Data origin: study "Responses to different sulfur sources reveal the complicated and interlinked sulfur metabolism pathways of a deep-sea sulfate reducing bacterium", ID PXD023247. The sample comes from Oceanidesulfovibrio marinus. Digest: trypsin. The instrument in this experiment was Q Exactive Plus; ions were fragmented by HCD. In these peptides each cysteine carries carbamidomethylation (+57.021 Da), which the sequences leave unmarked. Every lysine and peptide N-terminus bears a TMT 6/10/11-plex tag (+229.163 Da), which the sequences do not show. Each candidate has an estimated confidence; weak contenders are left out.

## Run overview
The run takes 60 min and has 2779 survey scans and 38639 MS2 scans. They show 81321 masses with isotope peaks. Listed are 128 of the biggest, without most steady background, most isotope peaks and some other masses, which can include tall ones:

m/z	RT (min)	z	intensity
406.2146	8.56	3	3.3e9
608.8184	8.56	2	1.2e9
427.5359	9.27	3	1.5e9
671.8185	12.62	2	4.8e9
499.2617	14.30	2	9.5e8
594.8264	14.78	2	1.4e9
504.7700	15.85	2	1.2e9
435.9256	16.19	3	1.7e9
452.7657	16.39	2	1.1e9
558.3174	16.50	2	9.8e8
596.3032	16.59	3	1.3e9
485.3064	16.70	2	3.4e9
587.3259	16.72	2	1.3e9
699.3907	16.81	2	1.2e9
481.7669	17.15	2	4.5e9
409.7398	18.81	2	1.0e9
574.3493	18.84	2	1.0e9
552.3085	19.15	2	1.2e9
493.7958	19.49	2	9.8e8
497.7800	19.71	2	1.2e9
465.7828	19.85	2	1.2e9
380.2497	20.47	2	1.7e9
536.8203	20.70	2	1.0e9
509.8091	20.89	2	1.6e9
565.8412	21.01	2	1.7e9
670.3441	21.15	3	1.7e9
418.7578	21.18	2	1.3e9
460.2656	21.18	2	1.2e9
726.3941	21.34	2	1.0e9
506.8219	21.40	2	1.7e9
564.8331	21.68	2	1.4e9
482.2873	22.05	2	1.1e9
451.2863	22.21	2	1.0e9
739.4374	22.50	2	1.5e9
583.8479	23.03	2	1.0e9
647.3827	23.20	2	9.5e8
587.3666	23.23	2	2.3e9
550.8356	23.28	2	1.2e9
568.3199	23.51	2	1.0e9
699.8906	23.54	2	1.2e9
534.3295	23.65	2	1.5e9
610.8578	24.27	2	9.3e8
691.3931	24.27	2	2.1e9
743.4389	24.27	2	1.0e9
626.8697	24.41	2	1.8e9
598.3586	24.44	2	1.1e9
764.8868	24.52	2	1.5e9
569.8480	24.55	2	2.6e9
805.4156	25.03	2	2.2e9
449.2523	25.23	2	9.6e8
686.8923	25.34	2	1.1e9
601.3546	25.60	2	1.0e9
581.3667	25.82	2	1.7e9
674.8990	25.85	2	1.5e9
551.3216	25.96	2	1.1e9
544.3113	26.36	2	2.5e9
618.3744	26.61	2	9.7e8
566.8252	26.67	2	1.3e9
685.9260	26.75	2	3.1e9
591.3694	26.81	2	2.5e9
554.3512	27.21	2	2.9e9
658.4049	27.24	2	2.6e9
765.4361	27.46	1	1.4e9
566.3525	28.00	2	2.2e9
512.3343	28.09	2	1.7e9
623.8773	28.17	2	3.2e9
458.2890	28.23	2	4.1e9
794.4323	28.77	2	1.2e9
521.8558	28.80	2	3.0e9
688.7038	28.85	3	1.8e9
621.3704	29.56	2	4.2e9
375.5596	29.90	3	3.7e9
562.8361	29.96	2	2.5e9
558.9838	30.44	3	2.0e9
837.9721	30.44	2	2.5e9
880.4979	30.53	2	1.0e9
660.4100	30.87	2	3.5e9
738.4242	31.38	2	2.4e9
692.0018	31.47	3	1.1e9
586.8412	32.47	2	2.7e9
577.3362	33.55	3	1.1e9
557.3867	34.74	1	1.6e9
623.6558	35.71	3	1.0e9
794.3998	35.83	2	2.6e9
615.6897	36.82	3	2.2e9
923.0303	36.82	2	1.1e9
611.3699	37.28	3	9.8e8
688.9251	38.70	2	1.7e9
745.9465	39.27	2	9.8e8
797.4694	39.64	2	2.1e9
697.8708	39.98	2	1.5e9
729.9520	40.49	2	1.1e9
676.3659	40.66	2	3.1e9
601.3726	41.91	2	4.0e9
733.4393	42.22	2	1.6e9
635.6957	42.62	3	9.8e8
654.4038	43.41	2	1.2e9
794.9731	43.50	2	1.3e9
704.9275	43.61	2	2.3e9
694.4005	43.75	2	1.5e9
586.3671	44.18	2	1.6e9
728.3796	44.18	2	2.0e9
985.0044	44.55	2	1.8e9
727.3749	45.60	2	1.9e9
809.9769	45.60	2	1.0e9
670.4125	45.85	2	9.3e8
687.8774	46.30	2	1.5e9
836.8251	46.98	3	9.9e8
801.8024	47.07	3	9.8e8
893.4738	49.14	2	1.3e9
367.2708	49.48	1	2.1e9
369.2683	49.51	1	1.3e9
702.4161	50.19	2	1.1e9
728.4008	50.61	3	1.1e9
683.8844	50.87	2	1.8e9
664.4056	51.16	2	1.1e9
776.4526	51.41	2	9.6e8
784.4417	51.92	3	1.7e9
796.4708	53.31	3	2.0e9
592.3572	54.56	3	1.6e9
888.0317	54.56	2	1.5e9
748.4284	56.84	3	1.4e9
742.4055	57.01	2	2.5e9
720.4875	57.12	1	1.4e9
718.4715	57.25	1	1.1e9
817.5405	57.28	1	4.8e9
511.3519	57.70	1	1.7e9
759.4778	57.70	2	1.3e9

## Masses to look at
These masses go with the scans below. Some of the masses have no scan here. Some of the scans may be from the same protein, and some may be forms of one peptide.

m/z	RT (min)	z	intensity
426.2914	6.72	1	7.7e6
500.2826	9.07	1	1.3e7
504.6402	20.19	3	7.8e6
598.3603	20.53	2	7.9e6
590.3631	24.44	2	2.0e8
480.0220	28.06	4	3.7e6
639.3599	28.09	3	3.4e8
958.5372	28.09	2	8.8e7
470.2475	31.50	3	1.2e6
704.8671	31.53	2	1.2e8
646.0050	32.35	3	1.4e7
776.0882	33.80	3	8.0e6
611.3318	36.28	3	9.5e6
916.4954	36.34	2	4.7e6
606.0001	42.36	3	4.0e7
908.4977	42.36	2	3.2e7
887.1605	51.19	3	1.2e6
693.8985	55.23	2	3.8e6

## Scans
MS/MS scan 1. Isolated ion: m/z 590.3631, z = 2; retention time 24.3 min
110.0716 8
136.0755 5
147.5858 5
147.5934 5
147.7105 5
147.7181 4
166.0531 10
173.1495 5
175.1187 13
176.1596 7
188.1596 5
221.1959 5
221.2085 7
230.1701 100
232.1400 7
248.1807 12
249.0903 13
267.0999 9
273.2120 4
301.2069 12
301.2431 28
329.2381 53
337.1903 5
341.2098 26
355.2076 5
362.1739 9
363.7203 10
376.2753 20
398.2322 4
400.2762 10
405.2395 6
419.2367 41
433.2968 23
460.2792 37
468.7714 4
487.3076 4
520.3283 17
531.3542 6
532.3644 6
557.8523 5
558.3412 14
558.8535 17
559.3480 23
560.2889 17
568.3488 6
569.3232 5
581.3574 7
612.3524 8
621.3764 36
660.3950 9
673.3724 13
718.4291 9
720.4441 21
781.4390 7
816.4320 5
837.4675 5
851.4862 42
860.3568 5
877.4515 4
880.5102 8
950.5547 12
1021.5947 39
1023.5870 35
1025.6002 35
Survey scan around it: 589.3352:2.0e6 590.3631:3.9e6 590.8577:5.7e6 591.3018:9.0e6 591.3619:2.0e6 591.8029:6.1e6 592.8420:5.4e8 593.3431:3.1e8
Possible sequences: {"VMVTSGK": "confident"}
Protein: Large ribosomal subunit protein uL24 (rplX, A0A6P1ZGQ6)
Fragment matches: y1 (376.2753), y2 (433.2968), y3 (520.3283), y4 (621.3764), y5 (720.4441), y6 (851.4862), b1 (329.2381), b2 (460.2792), b3 (559.3480), b4 (660.3950), a1 (301.2431), a3 (531.3542), precursor-H2O 2+ (581.3574), intact tag (230.1701)

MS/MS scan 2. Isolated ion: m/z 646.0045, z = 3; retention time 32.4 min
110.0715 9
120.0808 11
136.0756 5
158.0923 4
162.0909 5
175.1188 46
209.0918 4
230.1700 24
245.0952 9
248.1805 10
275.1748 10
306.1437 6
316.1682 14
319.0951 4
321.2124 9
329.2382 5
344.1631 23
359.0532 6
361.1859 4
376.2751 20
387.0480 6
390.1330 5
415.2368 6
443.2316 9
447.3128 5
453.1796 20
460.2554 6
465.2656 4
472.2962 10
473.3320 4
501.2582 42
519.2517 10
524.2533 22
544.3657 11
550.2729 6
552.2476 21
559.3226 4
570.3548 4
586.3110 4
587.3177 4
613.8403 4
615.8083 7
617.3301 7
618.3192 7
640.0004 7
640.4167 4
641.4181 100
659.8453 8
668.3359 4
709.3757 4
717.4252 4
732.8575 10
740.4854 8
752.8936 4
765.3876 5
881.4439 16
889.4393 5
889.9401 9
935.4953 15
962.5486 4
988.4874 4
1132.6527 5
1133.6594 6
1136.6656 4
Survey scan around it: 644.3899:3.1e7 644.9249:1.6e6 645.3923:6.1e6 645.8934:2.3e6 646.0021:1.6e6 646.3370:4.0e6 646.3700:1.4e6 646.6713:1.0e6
Possible sequences: {"LEEREDGLFVSAADR": "confident"}
Protein: UDP-N-acetylglucosamine 1-carboxyvinyltransferase (murA, A0ABX6NIE7)
Fragment matches: y1 (175.1188), y3 (361.1859), y5 (519.2517), y6 (618.3192), y7 (765.3876), y9 (935.4953), y12 2+ (668.3359), y13 2+ (732.8575), b2 (472.2962), b6 2+ (501.2582), b8 2+ (586.3110), b9 2+ (659.8453), b10 2+ (709.3757), b11 2+ (752.8936), b14 2+ (881.4439), y1-NH3 (158.0923), precursor-H2O 3+ (640.0004), imm F (120.0808), intact tag (230.1700)

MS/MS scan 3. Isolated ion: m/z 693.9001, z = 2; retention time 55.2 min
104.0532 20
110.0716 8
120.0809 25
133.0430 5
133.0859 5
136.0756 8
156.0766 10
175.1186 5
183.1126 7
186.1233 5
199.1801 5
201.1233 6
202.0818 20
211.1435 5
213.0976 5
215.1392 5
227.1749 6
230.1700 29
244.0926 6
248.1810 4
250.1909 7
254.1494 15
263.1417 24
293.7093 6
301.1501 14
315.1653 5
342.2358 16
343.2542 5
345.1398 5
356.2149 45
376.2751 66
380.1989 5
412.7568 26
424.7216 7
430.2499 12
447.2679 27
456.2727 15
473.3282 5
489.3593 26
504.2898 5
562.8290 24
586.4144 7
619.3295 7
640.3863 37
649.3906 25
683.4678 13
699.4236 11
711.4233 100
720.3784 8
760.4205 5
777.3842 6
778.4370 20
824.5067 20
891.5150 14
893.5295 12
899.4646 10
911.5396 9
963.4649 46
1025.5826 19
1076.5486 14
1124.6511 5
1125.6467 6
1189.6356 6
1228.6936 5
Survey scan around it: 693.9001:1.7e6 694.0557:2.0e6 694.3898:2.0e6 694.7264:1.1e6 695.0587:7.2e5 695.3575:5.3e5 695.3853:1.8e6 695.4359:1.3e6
Possible sequences: {"EAPIAISNVML": "confident"}
Protein: Large ribosomal subunit protein uL24 (rplX, A0A6P1ZGQ6)
Fragment matches: y2 (263.1417), b2 (430.2499), b4 (640.3863), b5 (711.4233), b6 (824.5067), b7 (911.5396), b8 (1025.5826), b9 (1124.6511), b7-H2O (893.5295), internal-SNV (301.1501), internal-ISN (315.1653), imm M (104.0532), intact tag (230.1700), b9 iso1 (1125.6467)

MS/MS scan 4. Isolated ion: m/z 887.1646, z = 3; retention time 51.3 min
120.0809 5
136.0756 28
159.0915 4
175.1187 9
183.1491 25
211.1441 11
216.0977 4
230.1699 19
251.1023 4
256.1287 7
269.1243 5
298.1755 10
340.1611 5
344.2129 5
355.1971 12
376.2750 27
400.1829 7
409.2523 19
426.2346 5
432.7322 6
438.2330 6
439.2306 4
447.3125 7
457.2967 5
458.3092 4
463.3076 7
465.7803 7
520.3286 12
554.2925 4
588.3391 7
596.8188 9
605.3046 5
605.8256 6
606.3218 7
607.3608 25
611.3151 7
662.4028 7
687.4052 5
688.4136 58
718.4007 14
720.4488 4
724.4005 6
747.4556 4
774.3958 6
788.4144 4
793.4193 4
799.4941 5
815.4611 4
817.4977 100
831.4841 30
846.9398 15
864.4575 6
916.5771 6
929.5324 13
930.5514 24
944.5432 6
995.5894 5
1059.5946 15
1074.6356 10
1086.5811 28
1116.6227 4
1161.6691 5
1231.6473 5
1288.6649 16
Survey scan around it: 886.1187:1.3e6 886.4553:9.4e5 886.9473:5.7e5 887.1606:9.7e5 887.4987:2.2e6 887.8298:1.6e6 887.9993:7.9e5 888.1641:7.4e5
Possible sequences: {"M(ox)DILIVEGN(deam)GPLSGTVPISGSK": "probable"}
Protein: UDP-N-acetylglucosamine 1-carboxyvinyltransferase (murA, A0ABX6NIE7)
Fragment matches: y1 (376.2750), y2 (463.3076), y3 (520.3286), y4 (607.3608), y5 (720.4488), y6 (817.4977), y6 2+ (409.2523), y9 (1074.6356), y10 (1161.6691), b4 (718.4007), b5 (831.4841), b6 (930.5514), b7 (1059.5946), b8 (1116.6227), b9 (1231.6473), b10 (1288.6649), y6-H2O (799.4941), internal-PL-CO (183.1491), internal-PL (211.1441), internal-PLS (298.1755), internal-GPLS (355.1971), intact tag (230.1699)

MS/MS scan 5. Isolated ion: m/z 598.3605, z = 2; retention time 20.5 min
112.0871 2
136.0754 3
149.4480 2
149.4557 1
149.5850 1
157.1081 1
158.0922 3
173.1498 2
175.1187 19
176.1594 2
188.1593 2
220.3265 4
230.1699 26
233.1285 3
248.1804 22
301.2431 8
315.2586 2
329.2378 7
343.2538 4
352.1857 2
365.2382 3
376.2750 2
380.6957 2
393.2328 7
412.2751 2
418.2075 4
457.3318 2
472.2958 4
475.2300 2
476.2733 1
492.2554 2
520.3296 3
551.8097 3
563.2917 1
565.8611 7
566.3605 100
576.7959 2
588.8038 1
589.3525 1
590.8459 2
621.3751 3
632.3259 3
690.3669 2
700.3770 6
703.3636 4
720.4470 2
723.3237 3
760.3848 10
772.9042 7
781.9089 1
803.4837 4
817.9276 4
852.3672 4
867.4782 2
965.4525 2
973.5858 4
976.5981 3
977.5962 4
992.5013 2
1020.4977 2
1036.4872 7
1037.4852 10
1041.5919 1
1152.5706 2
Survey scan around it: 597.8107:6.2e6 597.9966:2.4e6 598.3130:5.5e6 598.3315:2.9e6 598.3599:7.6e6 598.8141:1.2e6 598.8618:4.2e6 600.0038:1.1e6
Relative to scan 1, the neutral mass is about 15.99 Da heavier. Shared peaks include that scan's b1, y1, y3, y4 and y5. Moved by the same mass: that scan's b2 to 476.2733, y6 to 867.4782.
Possible sequences: {"VM(ox)VTSGK": "probable"}
Protein: Large ribosomal subunit protein uL24 (rplX, A0A6P1ZGQ6)
Fragment matches: y1 (376.2750), y3 (520.3296), y4 (621.3751), y5 (720.4470), y6 (867.4782), b1 (329.2378), b2 (476.2733), y6-CH4SO (803.4837), b2-CH4SO (412.2751), a1 (301.2431), precursor-CH4SO 2+ (566.3605), precursor-H2O 2+ (589.3525), intact tag (230.1699)
Likely interfering peptide: LECAGPYR/2 at m/z 597.81, with y1 (175.1187), b2 (472.2958), y4 (492.2554), y5 (563.2917), b3 (632.3259), b4 (703.3636), y6 (723.3237), b5 (760.3848), y7 (852.3672), b7 (1020.4977)

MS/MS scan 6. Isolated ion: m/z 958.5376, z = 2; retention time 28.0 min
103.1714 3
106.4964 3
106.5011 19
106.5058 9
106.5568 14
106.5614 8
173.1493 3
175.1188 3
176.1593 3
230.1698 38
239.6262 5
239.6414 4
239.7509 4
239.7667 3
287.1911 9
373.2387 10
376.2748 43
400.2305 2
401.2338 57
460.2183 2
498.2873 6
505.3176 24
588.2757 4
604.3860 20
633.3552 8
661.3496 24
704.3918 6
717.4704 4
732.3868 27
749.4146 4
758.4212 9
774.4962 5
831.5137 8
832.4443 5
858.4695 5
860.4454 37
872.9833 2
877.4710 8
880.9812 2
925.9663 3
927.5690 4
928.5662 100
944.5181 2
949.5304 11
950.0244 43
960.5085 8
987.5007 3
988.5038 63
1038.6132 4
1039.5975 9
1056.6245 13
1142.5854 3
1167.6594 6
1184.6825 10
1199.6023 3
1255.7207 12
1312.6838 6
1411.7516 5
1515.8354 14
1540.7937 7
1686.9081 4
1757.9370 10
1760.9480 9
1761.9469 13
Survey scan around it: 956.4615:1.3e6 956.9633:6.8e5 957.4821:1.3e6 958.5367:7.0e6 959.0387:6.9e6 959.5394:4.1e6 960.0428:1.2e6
Possible sequences: {"GNPYAQQPGGIVEK": "confident"}
Protein: Large ribosomal subunit protein uL24 (rplX, A0A6P1ZGQ6)
Fragment matches: y1 (376.2748), y2 (505.3176), y3 (604.3860), y4 (717.4704), y5 (774.4962), y6 (831.5137), y7 (928.5662), y8 (1056.6245), y9 (1184.6825), y10 (1255.7207), y12 (1515.8354), y12 2+ (758.4212), b1 (287.1911), b2 (401.2338), b3 (498.2873), b4 (661.3496), b5 (732.3868), b6 (860.4454), b7 (988.5038), b9 (1142.5854), b10 (1199.6023), b11 (1312.6838), b12 (1411.7516), b13 (1540.7937), y8-H2O (1038.6132), y8-NH3 (1039.5975), y9-NH3 (1167.6594), y12-H2O 2+ (749.4146), a2 (373.2387), a4 (633.3552), a5 (704.3918), a7 (960.5085), precursor-H2O 2+ (949.5304), precursor-NH3 2+ (950.0244), internal-PYAQ (460.2183), internal-PYAQQ (588.2757), intact tag (230.1698)

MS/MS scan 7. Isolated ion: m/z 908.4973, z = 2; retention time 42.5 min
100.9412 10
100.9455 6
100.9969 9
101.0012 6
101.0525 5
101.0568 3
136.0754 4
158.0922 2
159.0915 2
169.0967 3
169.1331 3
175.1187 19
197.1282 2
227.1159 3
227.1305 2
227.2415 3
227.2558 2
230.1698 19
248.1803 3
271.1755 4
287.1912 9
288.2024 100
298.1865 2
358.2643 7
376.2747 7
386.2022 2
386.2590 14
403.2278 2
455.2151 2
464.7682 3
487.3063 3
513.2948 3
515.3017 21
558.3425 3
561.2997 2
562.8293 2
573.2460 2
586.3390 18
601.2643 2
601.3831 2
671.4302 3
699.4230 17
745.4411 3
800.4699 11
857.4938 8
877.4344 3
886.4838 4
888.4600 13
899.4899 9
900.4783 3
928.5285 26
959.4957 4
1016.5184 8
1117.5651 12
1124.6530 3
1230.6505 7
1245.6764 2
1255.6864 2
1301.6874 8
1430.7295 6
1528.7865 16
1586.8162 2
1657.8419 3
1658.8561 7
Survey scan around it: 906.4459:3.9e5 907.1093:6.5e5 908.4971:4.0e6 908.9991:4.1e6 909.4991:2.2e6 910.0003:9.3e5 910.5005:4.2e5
Possible sequences: {"GVEALTGAPVMASDLR": "confident"}
Protein: UDP-N-acetylglucosamine 1-carboxyvinyltransferase (murA, A0ABX6NIE7)
Fragment matches: y1 (175.1187), y2 (288.2024), y3 (403.2278), y5 (561.2997), y8 (888.4600), y9 (959.4957), y10 (1016.5184), y11 (1117.5651), y12 (1230.6505), y13 (1301.6874), y14 (1430.7295), b1 (287.1912), b2 (386.2590), b3 (515.3017), b4 (586.3390), b5 (699.4230), b6 (800.4699), b7 (857.4938), b8 (928.5285), b10 (1124.6530), b11 (1255.6864), b14 (1528.7865), y1-NH3 (158.0922), y2-NH3 (271.1755), y3-NH3 (386.2022), a2 (358.2643), a3 (487.3063), a4 (558.3425), a5 (671.4302), precursor-H2O 2+ (899.4899), internal-AP (169.0967), internal-PV-CO (169.1331), internal-PV (197.1282), internal-PVMASD (601.2643), intact tag (230.1698)

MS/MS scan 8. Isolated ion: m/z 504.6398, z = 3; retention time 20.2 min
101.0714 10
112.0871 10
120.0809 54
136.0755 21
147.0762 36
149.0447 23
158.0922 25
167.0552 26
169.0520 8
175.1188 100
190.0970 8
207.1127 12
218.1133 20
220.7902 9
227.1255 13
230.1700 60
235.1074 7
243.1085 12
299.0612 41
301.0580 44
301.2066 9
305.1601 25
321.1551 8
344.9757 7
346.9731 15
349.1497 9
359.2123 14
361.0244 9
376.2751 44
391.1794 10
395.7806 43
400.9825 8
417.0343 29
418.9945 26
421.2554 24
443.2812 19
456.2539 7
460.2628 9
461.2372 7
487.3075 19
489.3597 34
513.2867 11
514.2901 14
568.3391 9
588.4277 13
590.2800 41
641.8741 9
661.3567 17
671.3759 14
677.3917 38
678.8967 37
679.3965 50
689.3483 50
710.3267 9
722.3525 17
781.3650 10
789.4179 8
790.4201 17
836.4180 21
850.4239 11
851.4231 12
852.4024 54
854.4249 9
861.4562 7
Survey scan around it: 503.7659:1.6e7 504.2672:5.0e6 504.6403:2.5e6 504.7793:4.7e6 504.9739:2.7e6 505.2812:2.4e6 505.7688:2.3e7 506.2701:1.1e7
Possible sequences: unidentified

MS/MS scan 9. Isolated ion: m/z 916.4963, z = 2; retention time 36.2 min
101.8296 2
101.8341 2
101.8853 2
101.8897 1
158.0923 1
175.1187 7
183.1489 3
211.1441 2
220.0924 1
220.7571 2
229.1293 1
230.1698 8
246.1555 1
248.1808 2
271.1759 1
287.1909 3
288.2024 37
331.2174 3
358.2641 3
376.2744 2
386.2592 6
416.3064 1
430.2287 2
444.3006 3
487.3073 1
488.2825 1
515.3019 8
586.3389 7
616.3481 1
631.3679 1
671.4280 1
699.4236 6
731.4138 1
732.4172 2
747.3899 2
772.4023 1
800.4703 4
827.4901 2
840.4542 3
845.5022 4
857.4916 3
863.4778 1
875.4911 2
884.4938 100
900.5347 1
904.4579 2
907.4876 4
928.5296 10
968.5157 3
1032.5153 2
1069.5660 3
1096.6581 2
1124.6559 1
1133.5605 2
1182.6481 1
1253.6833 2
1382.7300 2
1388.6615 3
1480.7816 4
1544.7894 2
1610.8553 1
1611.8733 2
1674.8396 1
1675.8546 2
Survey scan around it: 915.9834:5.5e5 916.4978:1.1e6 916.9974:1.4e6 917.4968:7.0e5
Compared with scan 7, the neutral mass is about 16.00 Da heavier. Shared peaks include that scan's b4, b5, b6, b7, b8, b10, y1 and y2. Moved by the same mass: that scan's b14 to 1544.7894, y8 to 904.4579, y10 to 1032.5153, y11 to 1133.5605.
Possible sequences: {"GVEALTGAPVM(ox)ASDLR": "confident"}
Protein: UDP-N-acetylglucosamine 1-carboxyvinyltransferase (murA, A0ABX6NIE7)
Fragment matches: y1 (175.1187), y2 (288.2024), y8 (904.4579), y10 (1032.5153), y11 (1133.5605), b1 (287.1909), b2 (386.2592), b3 (515.3019), b4 (586.3389), b5 (699.4236), b6 (800.4703), b7 (857.4916), b8 (928.5296), b10 (1124.6559), b14 (1544.7894), y1-NH3 (158.0923), y2-NH3 (271.1759), y8-CH4SO (840.4542), y10-CH4SO (968.5157), y11-CH4SO (1069.5660), y12-CH4SO (1182.6481), y14-CH4SO (1382.7300), b11-H2O (1253.6833), b14-CH4SO (1480.7816), a2 (358.2641), a3 (487.3073), a5 (671.4280), a8 (900.5347), a10 (1096.6581), precursor-CH4SO 2+ (884.4938), precursor-H2O 2+ (907.4876), intact tag (230.1698)

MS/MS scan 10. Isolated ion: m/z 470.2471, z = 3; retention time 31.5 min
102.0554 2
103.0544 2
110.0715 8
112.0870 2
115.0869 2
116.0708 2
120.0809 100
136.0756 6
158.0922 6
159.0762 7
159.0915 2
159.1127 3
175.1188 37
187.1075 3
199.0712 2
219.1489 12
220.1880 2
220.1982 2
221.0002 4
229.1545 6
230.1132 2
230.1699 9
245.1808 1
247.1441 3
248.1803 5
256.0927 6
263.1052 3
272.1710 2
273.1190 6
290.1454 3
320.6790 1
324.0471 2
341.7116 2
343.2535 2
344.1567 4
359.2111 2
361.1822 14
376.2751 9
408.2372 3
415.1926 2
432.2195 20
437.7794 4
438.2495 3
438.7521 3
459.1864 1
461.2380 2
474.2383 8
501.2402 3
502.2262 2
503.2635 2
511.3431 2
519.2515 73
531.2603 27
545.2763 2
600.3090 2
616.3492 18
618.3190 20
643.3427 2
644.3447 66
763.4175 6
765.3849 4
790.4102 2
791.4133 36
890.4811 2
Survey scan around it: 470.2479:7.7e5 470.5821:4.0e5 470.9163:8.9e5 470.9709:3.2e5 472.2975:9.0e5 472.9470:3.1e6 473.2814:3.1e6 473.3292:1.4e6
Against scan 2, this peptide measures about 527.27 Da lighter. The peaks in common include that scan's y1, y3, y5, y6 and y7.
Possible sequences: {"EDGLFVSAADR": "confident"}
Protein: UDP-N-acetylglucosamine 1-carboxyvinyltransferase (murA, A0ABX6NIE7)
Fragment matches: y1 (175.1188), y2 (290.1454), y3 (361.1822), y4 (432.2195), y5 (519.2515), y6 (618.3190), y7 (765.3849), b1 (359.2111), b2 (474.2383), b3 (531.2603), b4 (644.3447), b5 (791.4133), b6 (890.4811), y1-NH3 (158.0922), y2-NH3 (273.1190), y3-NH3 (344.1567), y4-NH3 (415.1926), y5-H2O (501.2402), y5-NH3 (502.2262), y6-H2O (600.3090), a3 (503.2635), a4 (616.3492), a5 (763.4175), internal-SA (159.0762), internal-VS-CO (159.1127), internal-VS (187.1075), internal-FV-CO (219.1489), internal-SAA (230.1132), internal-FV (247.1441), imm E (102.0554), imm R-NH3 (112.0870), imm F (120.0809), intact tag (230.1699)

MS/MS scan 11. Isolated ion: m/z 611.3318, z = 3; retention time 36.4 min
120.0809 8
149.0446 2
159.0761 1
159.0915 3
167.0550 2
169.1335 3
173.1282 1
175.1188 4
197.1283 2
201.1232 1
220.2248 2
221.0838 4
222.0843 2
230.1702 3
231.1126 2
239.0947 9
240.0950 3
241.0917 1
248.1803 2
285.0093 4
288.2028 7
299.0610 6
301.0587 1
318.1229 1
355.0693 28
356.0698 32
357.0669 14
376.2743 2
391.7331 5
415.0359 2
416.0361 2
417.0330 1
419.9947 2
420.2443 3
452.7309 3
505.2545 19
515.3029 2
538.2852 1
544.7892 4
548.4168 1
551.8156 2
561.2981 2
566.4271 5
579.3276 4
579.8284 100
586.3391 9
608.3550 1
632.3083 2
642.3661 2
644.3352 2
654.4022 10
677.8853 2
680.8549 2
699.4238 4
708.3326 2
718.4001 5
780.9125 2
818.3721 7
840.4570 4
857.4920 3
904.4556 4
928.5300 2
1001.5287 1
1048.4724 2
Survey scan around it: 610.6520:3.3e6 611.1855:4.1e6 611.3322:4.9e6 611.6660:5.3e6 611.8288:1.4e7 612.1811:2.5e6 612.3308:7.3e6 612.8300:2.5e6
The same neutral mass as scan 9, in a different charge state and at about the same time. Shared peaks include that scan's b3, b4, b5, b7, b8, y1, y2 and y8.
Possible sequences: {"GVEALTGAPVM(ox)ASDLR": "probable"}
Protein: UDP-N-acetylglucosamine 1-carboxyvinyltransferase (murA, A0ABX6NIE7)
Fragment matches: y1 (175.1188), y2 (288.2028), y5 (561.2981), y6 (708.3326), y8 (904.4556), y8 2+ (452.7309), b3 (515.3029), b4 (586.3391), b5 (699.4238), b7 (857.4920), b8 (928.5300), y6-CH4SO (644.3352), y8-CH4SO (840.4570), intact tag (230.1702)

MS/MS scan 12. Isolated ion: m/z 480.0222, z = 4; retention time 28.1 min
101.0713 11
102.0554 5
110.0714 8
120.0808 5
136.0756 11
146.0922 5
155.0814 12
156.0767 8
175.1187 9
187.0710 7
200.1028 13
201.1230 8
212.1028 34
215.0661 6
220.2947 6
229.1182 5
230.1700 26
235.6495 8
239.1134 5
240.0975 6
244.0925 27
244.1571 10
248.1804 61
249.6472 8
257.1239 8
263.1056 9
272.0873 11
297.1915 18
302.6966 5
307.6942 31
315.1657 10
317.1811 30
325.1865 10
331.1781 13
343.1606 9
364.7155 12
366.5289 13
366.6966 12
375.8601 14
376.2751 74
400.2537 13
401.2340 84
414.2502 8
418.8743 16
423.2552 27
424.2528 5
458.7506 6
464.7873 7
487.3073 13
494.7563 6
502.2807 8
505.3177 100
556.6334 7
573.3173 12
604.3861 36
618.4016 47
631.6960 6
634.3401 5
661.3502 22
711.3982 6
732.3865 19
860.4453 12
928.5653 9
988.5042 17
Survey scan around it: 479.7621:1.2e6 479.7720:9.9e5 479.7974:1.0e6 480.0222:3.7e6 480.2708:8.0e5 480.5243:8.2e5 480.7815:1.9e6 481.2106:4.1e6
Possible sequences: {"GNPYAQQPGGIVEK with an M+1 precursor": "confident"}
Protein: Large ribosomal subunit protein uL24 (rplX, A0A6P1ZGQ6)
Fragment matches: y1 (376.2751), y2 (505.3177), y3 (604.3861), y3 2+ (302.6966), y7 (928.5653), y7 2+ (464.7873), b2 (401.2340), b4 (661.3502), b5 (732.3865), b6 (860.4453), b7 (988.5042), y2-H2O (487.3073), y2-H2O 2+ (244.1571), internal-PGG (212.1028), internal-PGGI (325.1865), internal-PGGIV (424.2528), imm Q (101.0713), imm E (102.0554), imm Y (136.0756), intact tag (230.1700)

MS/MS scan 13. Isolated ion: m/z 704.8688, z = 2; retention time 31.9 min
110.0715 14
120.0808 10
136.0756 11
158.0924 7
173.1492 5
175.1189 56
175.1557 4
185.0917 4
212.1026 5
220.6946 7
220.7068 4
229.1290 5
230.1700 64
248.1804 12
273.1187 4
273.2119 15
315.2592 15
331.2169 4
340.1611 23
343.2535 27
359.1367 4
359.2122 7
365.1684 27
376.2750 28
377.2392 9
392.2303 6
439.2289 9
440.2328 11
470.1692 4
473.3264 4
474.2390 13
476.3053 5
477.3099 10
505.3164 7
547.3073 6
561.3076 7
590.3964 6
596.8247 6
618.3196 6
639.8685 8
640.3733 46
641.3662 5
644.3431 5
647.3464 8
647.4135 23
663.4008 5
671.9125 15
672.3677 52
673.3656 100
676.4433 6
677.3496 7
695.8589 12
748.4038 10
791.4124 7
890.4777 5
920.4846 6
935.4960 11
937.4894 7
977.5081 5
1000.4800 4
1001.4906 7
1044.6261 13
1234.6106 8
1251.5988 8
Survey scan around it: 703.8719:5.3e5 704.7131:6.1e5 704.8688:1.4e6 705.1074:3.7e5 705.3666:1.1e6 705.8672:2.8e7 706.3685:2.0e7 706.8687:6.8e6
Same neutral mass as scan 10, at another charge and at about the same time. Recurring here: that scan's b1, b2, b4, b5, b6, y1 and y6.
Possible sequences: {"EDGLFVSAADR": "confident"}
Protein: UDP-N-acetylglucosamine 1-carboxyvinyltransferase (murA, A0ABX6NIE7)
Fragment matches: y1 (175.1189), y6 (618.3196), y9 (935.4960), b1 (359.2122), b2 (474.2390), b4 (644.3431), b5 (791.4124), b6 (890.4777), b7 (977.5081), b10 (1234.6106), y1-NH3 (158.0924), y2-NH3 (273.1187), a1 (331.2169), precursor-H2O 2+ (695.8589), imm F (120.0808), intact tag (230.1700)

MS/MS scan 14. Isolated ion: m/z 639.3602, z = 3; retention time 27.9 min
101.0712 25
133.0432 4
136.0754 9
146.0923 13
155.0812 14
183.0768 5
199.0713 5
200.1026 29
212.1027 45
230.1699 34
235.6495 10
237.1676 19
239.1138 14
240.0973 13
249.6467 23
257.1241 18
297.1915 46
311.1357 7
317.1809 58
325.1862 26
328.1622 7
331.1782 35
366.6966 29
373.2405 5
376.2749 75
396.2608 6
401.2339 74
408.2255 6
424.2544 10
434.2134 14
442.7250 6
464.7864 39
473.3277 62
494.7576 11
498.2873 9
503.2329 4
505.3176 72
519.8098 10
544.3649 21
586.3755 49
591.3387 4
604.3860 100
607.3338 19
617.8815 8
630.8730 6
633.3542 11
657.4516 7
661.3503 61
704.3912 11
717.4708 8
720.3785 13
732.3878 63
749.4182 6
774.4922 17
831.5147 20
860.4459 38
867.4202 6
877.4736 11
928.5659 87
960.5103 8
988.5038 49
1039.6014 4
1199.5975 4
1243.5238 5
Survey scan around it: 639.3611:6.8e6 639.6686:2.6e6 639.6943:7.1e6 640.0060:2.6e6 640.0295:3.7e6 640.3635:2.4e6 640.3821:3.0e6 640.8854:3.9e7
Same neutral mass as scan 6, in a different charge state and at about the same time. Recurring here: that scan's b10, y1, y2, y3, y4, y5, y6 and y7.
Possible sequences: {"GNPYAQQPGGIVEK": "confident"}
Protein: Large ribosomal subunit protein uL24 (rplX, A0A6P1ZGQ6)
Fragment matches: y1 (376.2749), y2 (505.3176), y3 (604.3860), y4 (717.4708), y5 (774.4922), y6 (831.5147), y7 (928.5659), y7 2+ (464.7864), b2 (401.2339), b3 (498.2873), b4 (661.3503), b5 (732.3878), b6 (860.4459), b7 (988.5038), b10 (1199.5975), y3-H2O (586.3755), y8-NH3 (1039.6014), y8-H2O 2+ (519.8098), y12-H2O 2+ (749.4182), a2 (373.2405), a5 (704.3912), a7 (960.5103), precursor-H2O 3+ (633.3542), internal-PG (155.0812), internal-AQ (200.1026), internal-NP (212.1027), internal-QQ (257.1241), internal-PGGI (325.1862), internal-AQQ (328.1622), internal-PGGIV (424.2544), imm Q (101.0712), imm Y (136.0754), intact tag (230.1699)

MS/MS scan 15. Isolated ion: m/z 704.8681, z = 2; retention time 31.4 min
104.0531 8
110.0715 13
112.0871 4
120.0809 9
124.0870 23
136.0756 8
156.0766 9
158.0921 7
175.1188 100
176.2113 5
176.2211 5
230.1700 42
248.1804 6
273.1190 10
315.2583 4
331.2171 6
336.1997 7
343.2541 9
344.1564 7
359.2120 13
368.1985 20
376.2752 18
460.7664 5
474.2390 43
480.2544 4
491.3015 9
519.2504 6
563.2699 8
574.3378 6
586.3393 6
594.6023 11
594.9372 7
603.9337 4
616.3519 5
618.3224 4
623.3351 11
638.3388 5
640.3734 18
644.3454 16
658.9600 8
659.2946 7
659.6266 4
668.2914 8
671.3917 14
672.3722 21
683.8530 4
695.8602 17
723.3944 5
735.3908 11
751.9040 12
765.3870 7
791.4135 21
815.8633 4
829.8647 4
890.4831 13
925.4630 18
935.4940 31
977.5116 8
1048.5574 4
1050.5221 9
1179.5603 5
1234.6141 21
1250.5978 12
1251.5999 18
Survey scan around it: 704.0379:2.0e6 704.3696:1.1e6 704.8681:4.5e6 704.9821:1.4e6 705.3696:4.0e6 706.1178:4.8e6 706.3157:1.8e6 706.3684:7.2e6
Same precursor as scan 13. Recurring here: that scan's b4, b5, b6, b7, b10, y1, y6 and y9.
Possible sequences: {"EDGLFVSAADR": "confident"}
Protein: UDP-N-acetylglucosamine 1-carboxyvinyltransferase (murA, A0ABX6NIE7)
Fragment matches: y1 (175.1188), y5 (519.2504), y6 (618.3224), y7 (765.3870), y9 (935.4940), y10 (1050.5221), b1 (359.2120), b2 (474.2390), b4 (644.3454), b5 (791.4135), b6 (890.4831), b7 (977.5116), b8 (1048.5574), b10 (1234.6141), y1-NH3 (158.0921), y2-NH3 (273.1190), y3-NH3 (344.1564), a1 (331.2171), a4 (616.3519), precursor-H2O 2+ (695.8602), imm R-NH3 (112.0871), imm F (120.0809), intact tag (230.1700)

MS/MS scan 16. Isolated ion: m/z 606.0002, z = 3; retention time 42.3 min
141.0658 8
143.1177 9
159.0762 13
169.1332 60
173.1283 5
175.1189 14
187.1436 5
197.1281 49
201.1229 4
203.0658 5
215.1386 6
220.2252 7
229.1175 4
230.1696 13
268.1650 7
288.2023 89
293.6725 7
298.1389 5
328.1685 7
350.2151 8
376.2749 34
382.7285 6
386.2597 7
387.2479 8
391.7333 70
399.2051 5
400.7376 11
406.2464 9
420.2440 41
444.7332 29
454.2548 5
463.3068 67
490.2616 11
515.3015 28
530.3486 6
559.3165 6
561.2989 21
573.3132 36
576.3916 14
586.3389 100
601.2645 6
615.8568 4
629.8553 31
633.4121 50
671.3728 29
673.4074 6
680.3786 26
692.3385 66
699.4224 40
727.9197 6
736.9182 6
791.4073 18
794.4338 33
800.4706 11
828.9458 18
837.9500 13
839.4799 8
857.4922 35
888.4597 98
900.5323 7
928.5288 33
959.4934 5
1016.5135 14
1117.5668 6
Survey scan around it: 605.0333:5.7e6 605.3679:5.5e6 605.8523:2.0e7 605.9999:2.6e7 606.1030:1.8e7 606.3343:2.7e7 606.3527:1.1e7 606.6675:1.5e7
Same neutral mass as scan 7, at another charge and at about the same time. The peaks in common include that scan's b8, y1, y2, y5, y8, y9, y10 and y11.
Possible sequences: {"GVEALTGAPVMASDLR": "confident"}
Protein: UDP-N-acetylglucosamine 1-carboxyvinyltransferase (murA, A0ABX6NIE7)
Fragment matches: y1 (175.1189), y2 (288.2023), y4 (490.2616), y5 (561.2989), y6 (692.3385), y7 (791.4073), y8 (888.4597), y8 2+ (444.7332), y9 (959.4934), y10 (1016.5135), y11 (1117.5668), b2 (386.2597), b3 (515.3015), b4 (586.3389), b5 (699.4224), b6 (800.4706), b7 (857.4922), b8 (928.5288), b7-H2O (839.4799), a8 (900.5323), internal-TG-H2O (141.0658), internal-TG (159.0762), internal-PV-CO (169.1332), internal-LT-CO (187.1436), internal-PV (197.1281), internal-VE-CO (201.1229), internal-SD (203.0658), internal-LT (215.1386), internal-VE (229.1175), internal-APV (268.1650), internal-PVM (328.1685), internal-APVM (399.2051), internal-PVMASD (601.2645), intact tag (230.1696)

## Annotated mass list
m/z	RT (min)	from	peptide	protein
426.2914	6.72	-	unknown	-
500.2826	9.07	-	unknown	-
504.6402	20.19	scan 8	unknown	-
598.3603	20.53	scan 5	VM(ox)VTSGK	rplX
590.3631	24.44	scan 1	VMVTSGK	rplX
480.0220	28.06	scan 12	GNPYAQQPGGIVEK with an M+1 precursor	rplX
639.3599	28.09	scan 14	GNPYAQQPGGIVEK	rplX
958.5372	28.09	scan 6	GNPYAQQPGGIVEK	rplX
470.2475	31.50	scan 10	EDGLFVSAADR	murA
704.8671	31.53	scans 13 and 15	EDGLFVSAADR	murA
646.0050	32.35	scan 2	LEEREDGLFVSAADR	murA
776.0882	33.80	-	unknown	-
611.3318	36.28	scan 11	GVEALTGAPVM(ox)ASDLR	murA
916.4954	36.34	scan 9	GVEALTGAPVM(ox)ASDLR	murA
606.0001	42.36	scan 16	GVEALTGAPVMASDLR	murA
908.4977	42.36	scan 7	GVEALTGAPVMASDLR	murA
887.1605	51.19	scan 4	M(ox)DILIVEGN(deam)GPLSGTVPISGSK	murA
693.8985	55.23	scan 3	EAPIAISNVML	rplX

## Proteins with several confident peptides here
- Scans 1, 3, 5, 6, 12 and 14: 3 peptides of Large ribosomal subunit protein uL24 (rplX, A0A6P1ZGQ6). These scans cover residues 12-18 and 50-74 of its 107 residues.
- Scans 2, 4, 7, 9, 10, 11, 13, 15 and 16: 4 peptides of UDP-N-acetylglucosamine 1-carboxyvinyltransferase (murA, A0ABX6NIE7). These scans cover residues 1-22, 276-290 and 358-373 of its 420 residues.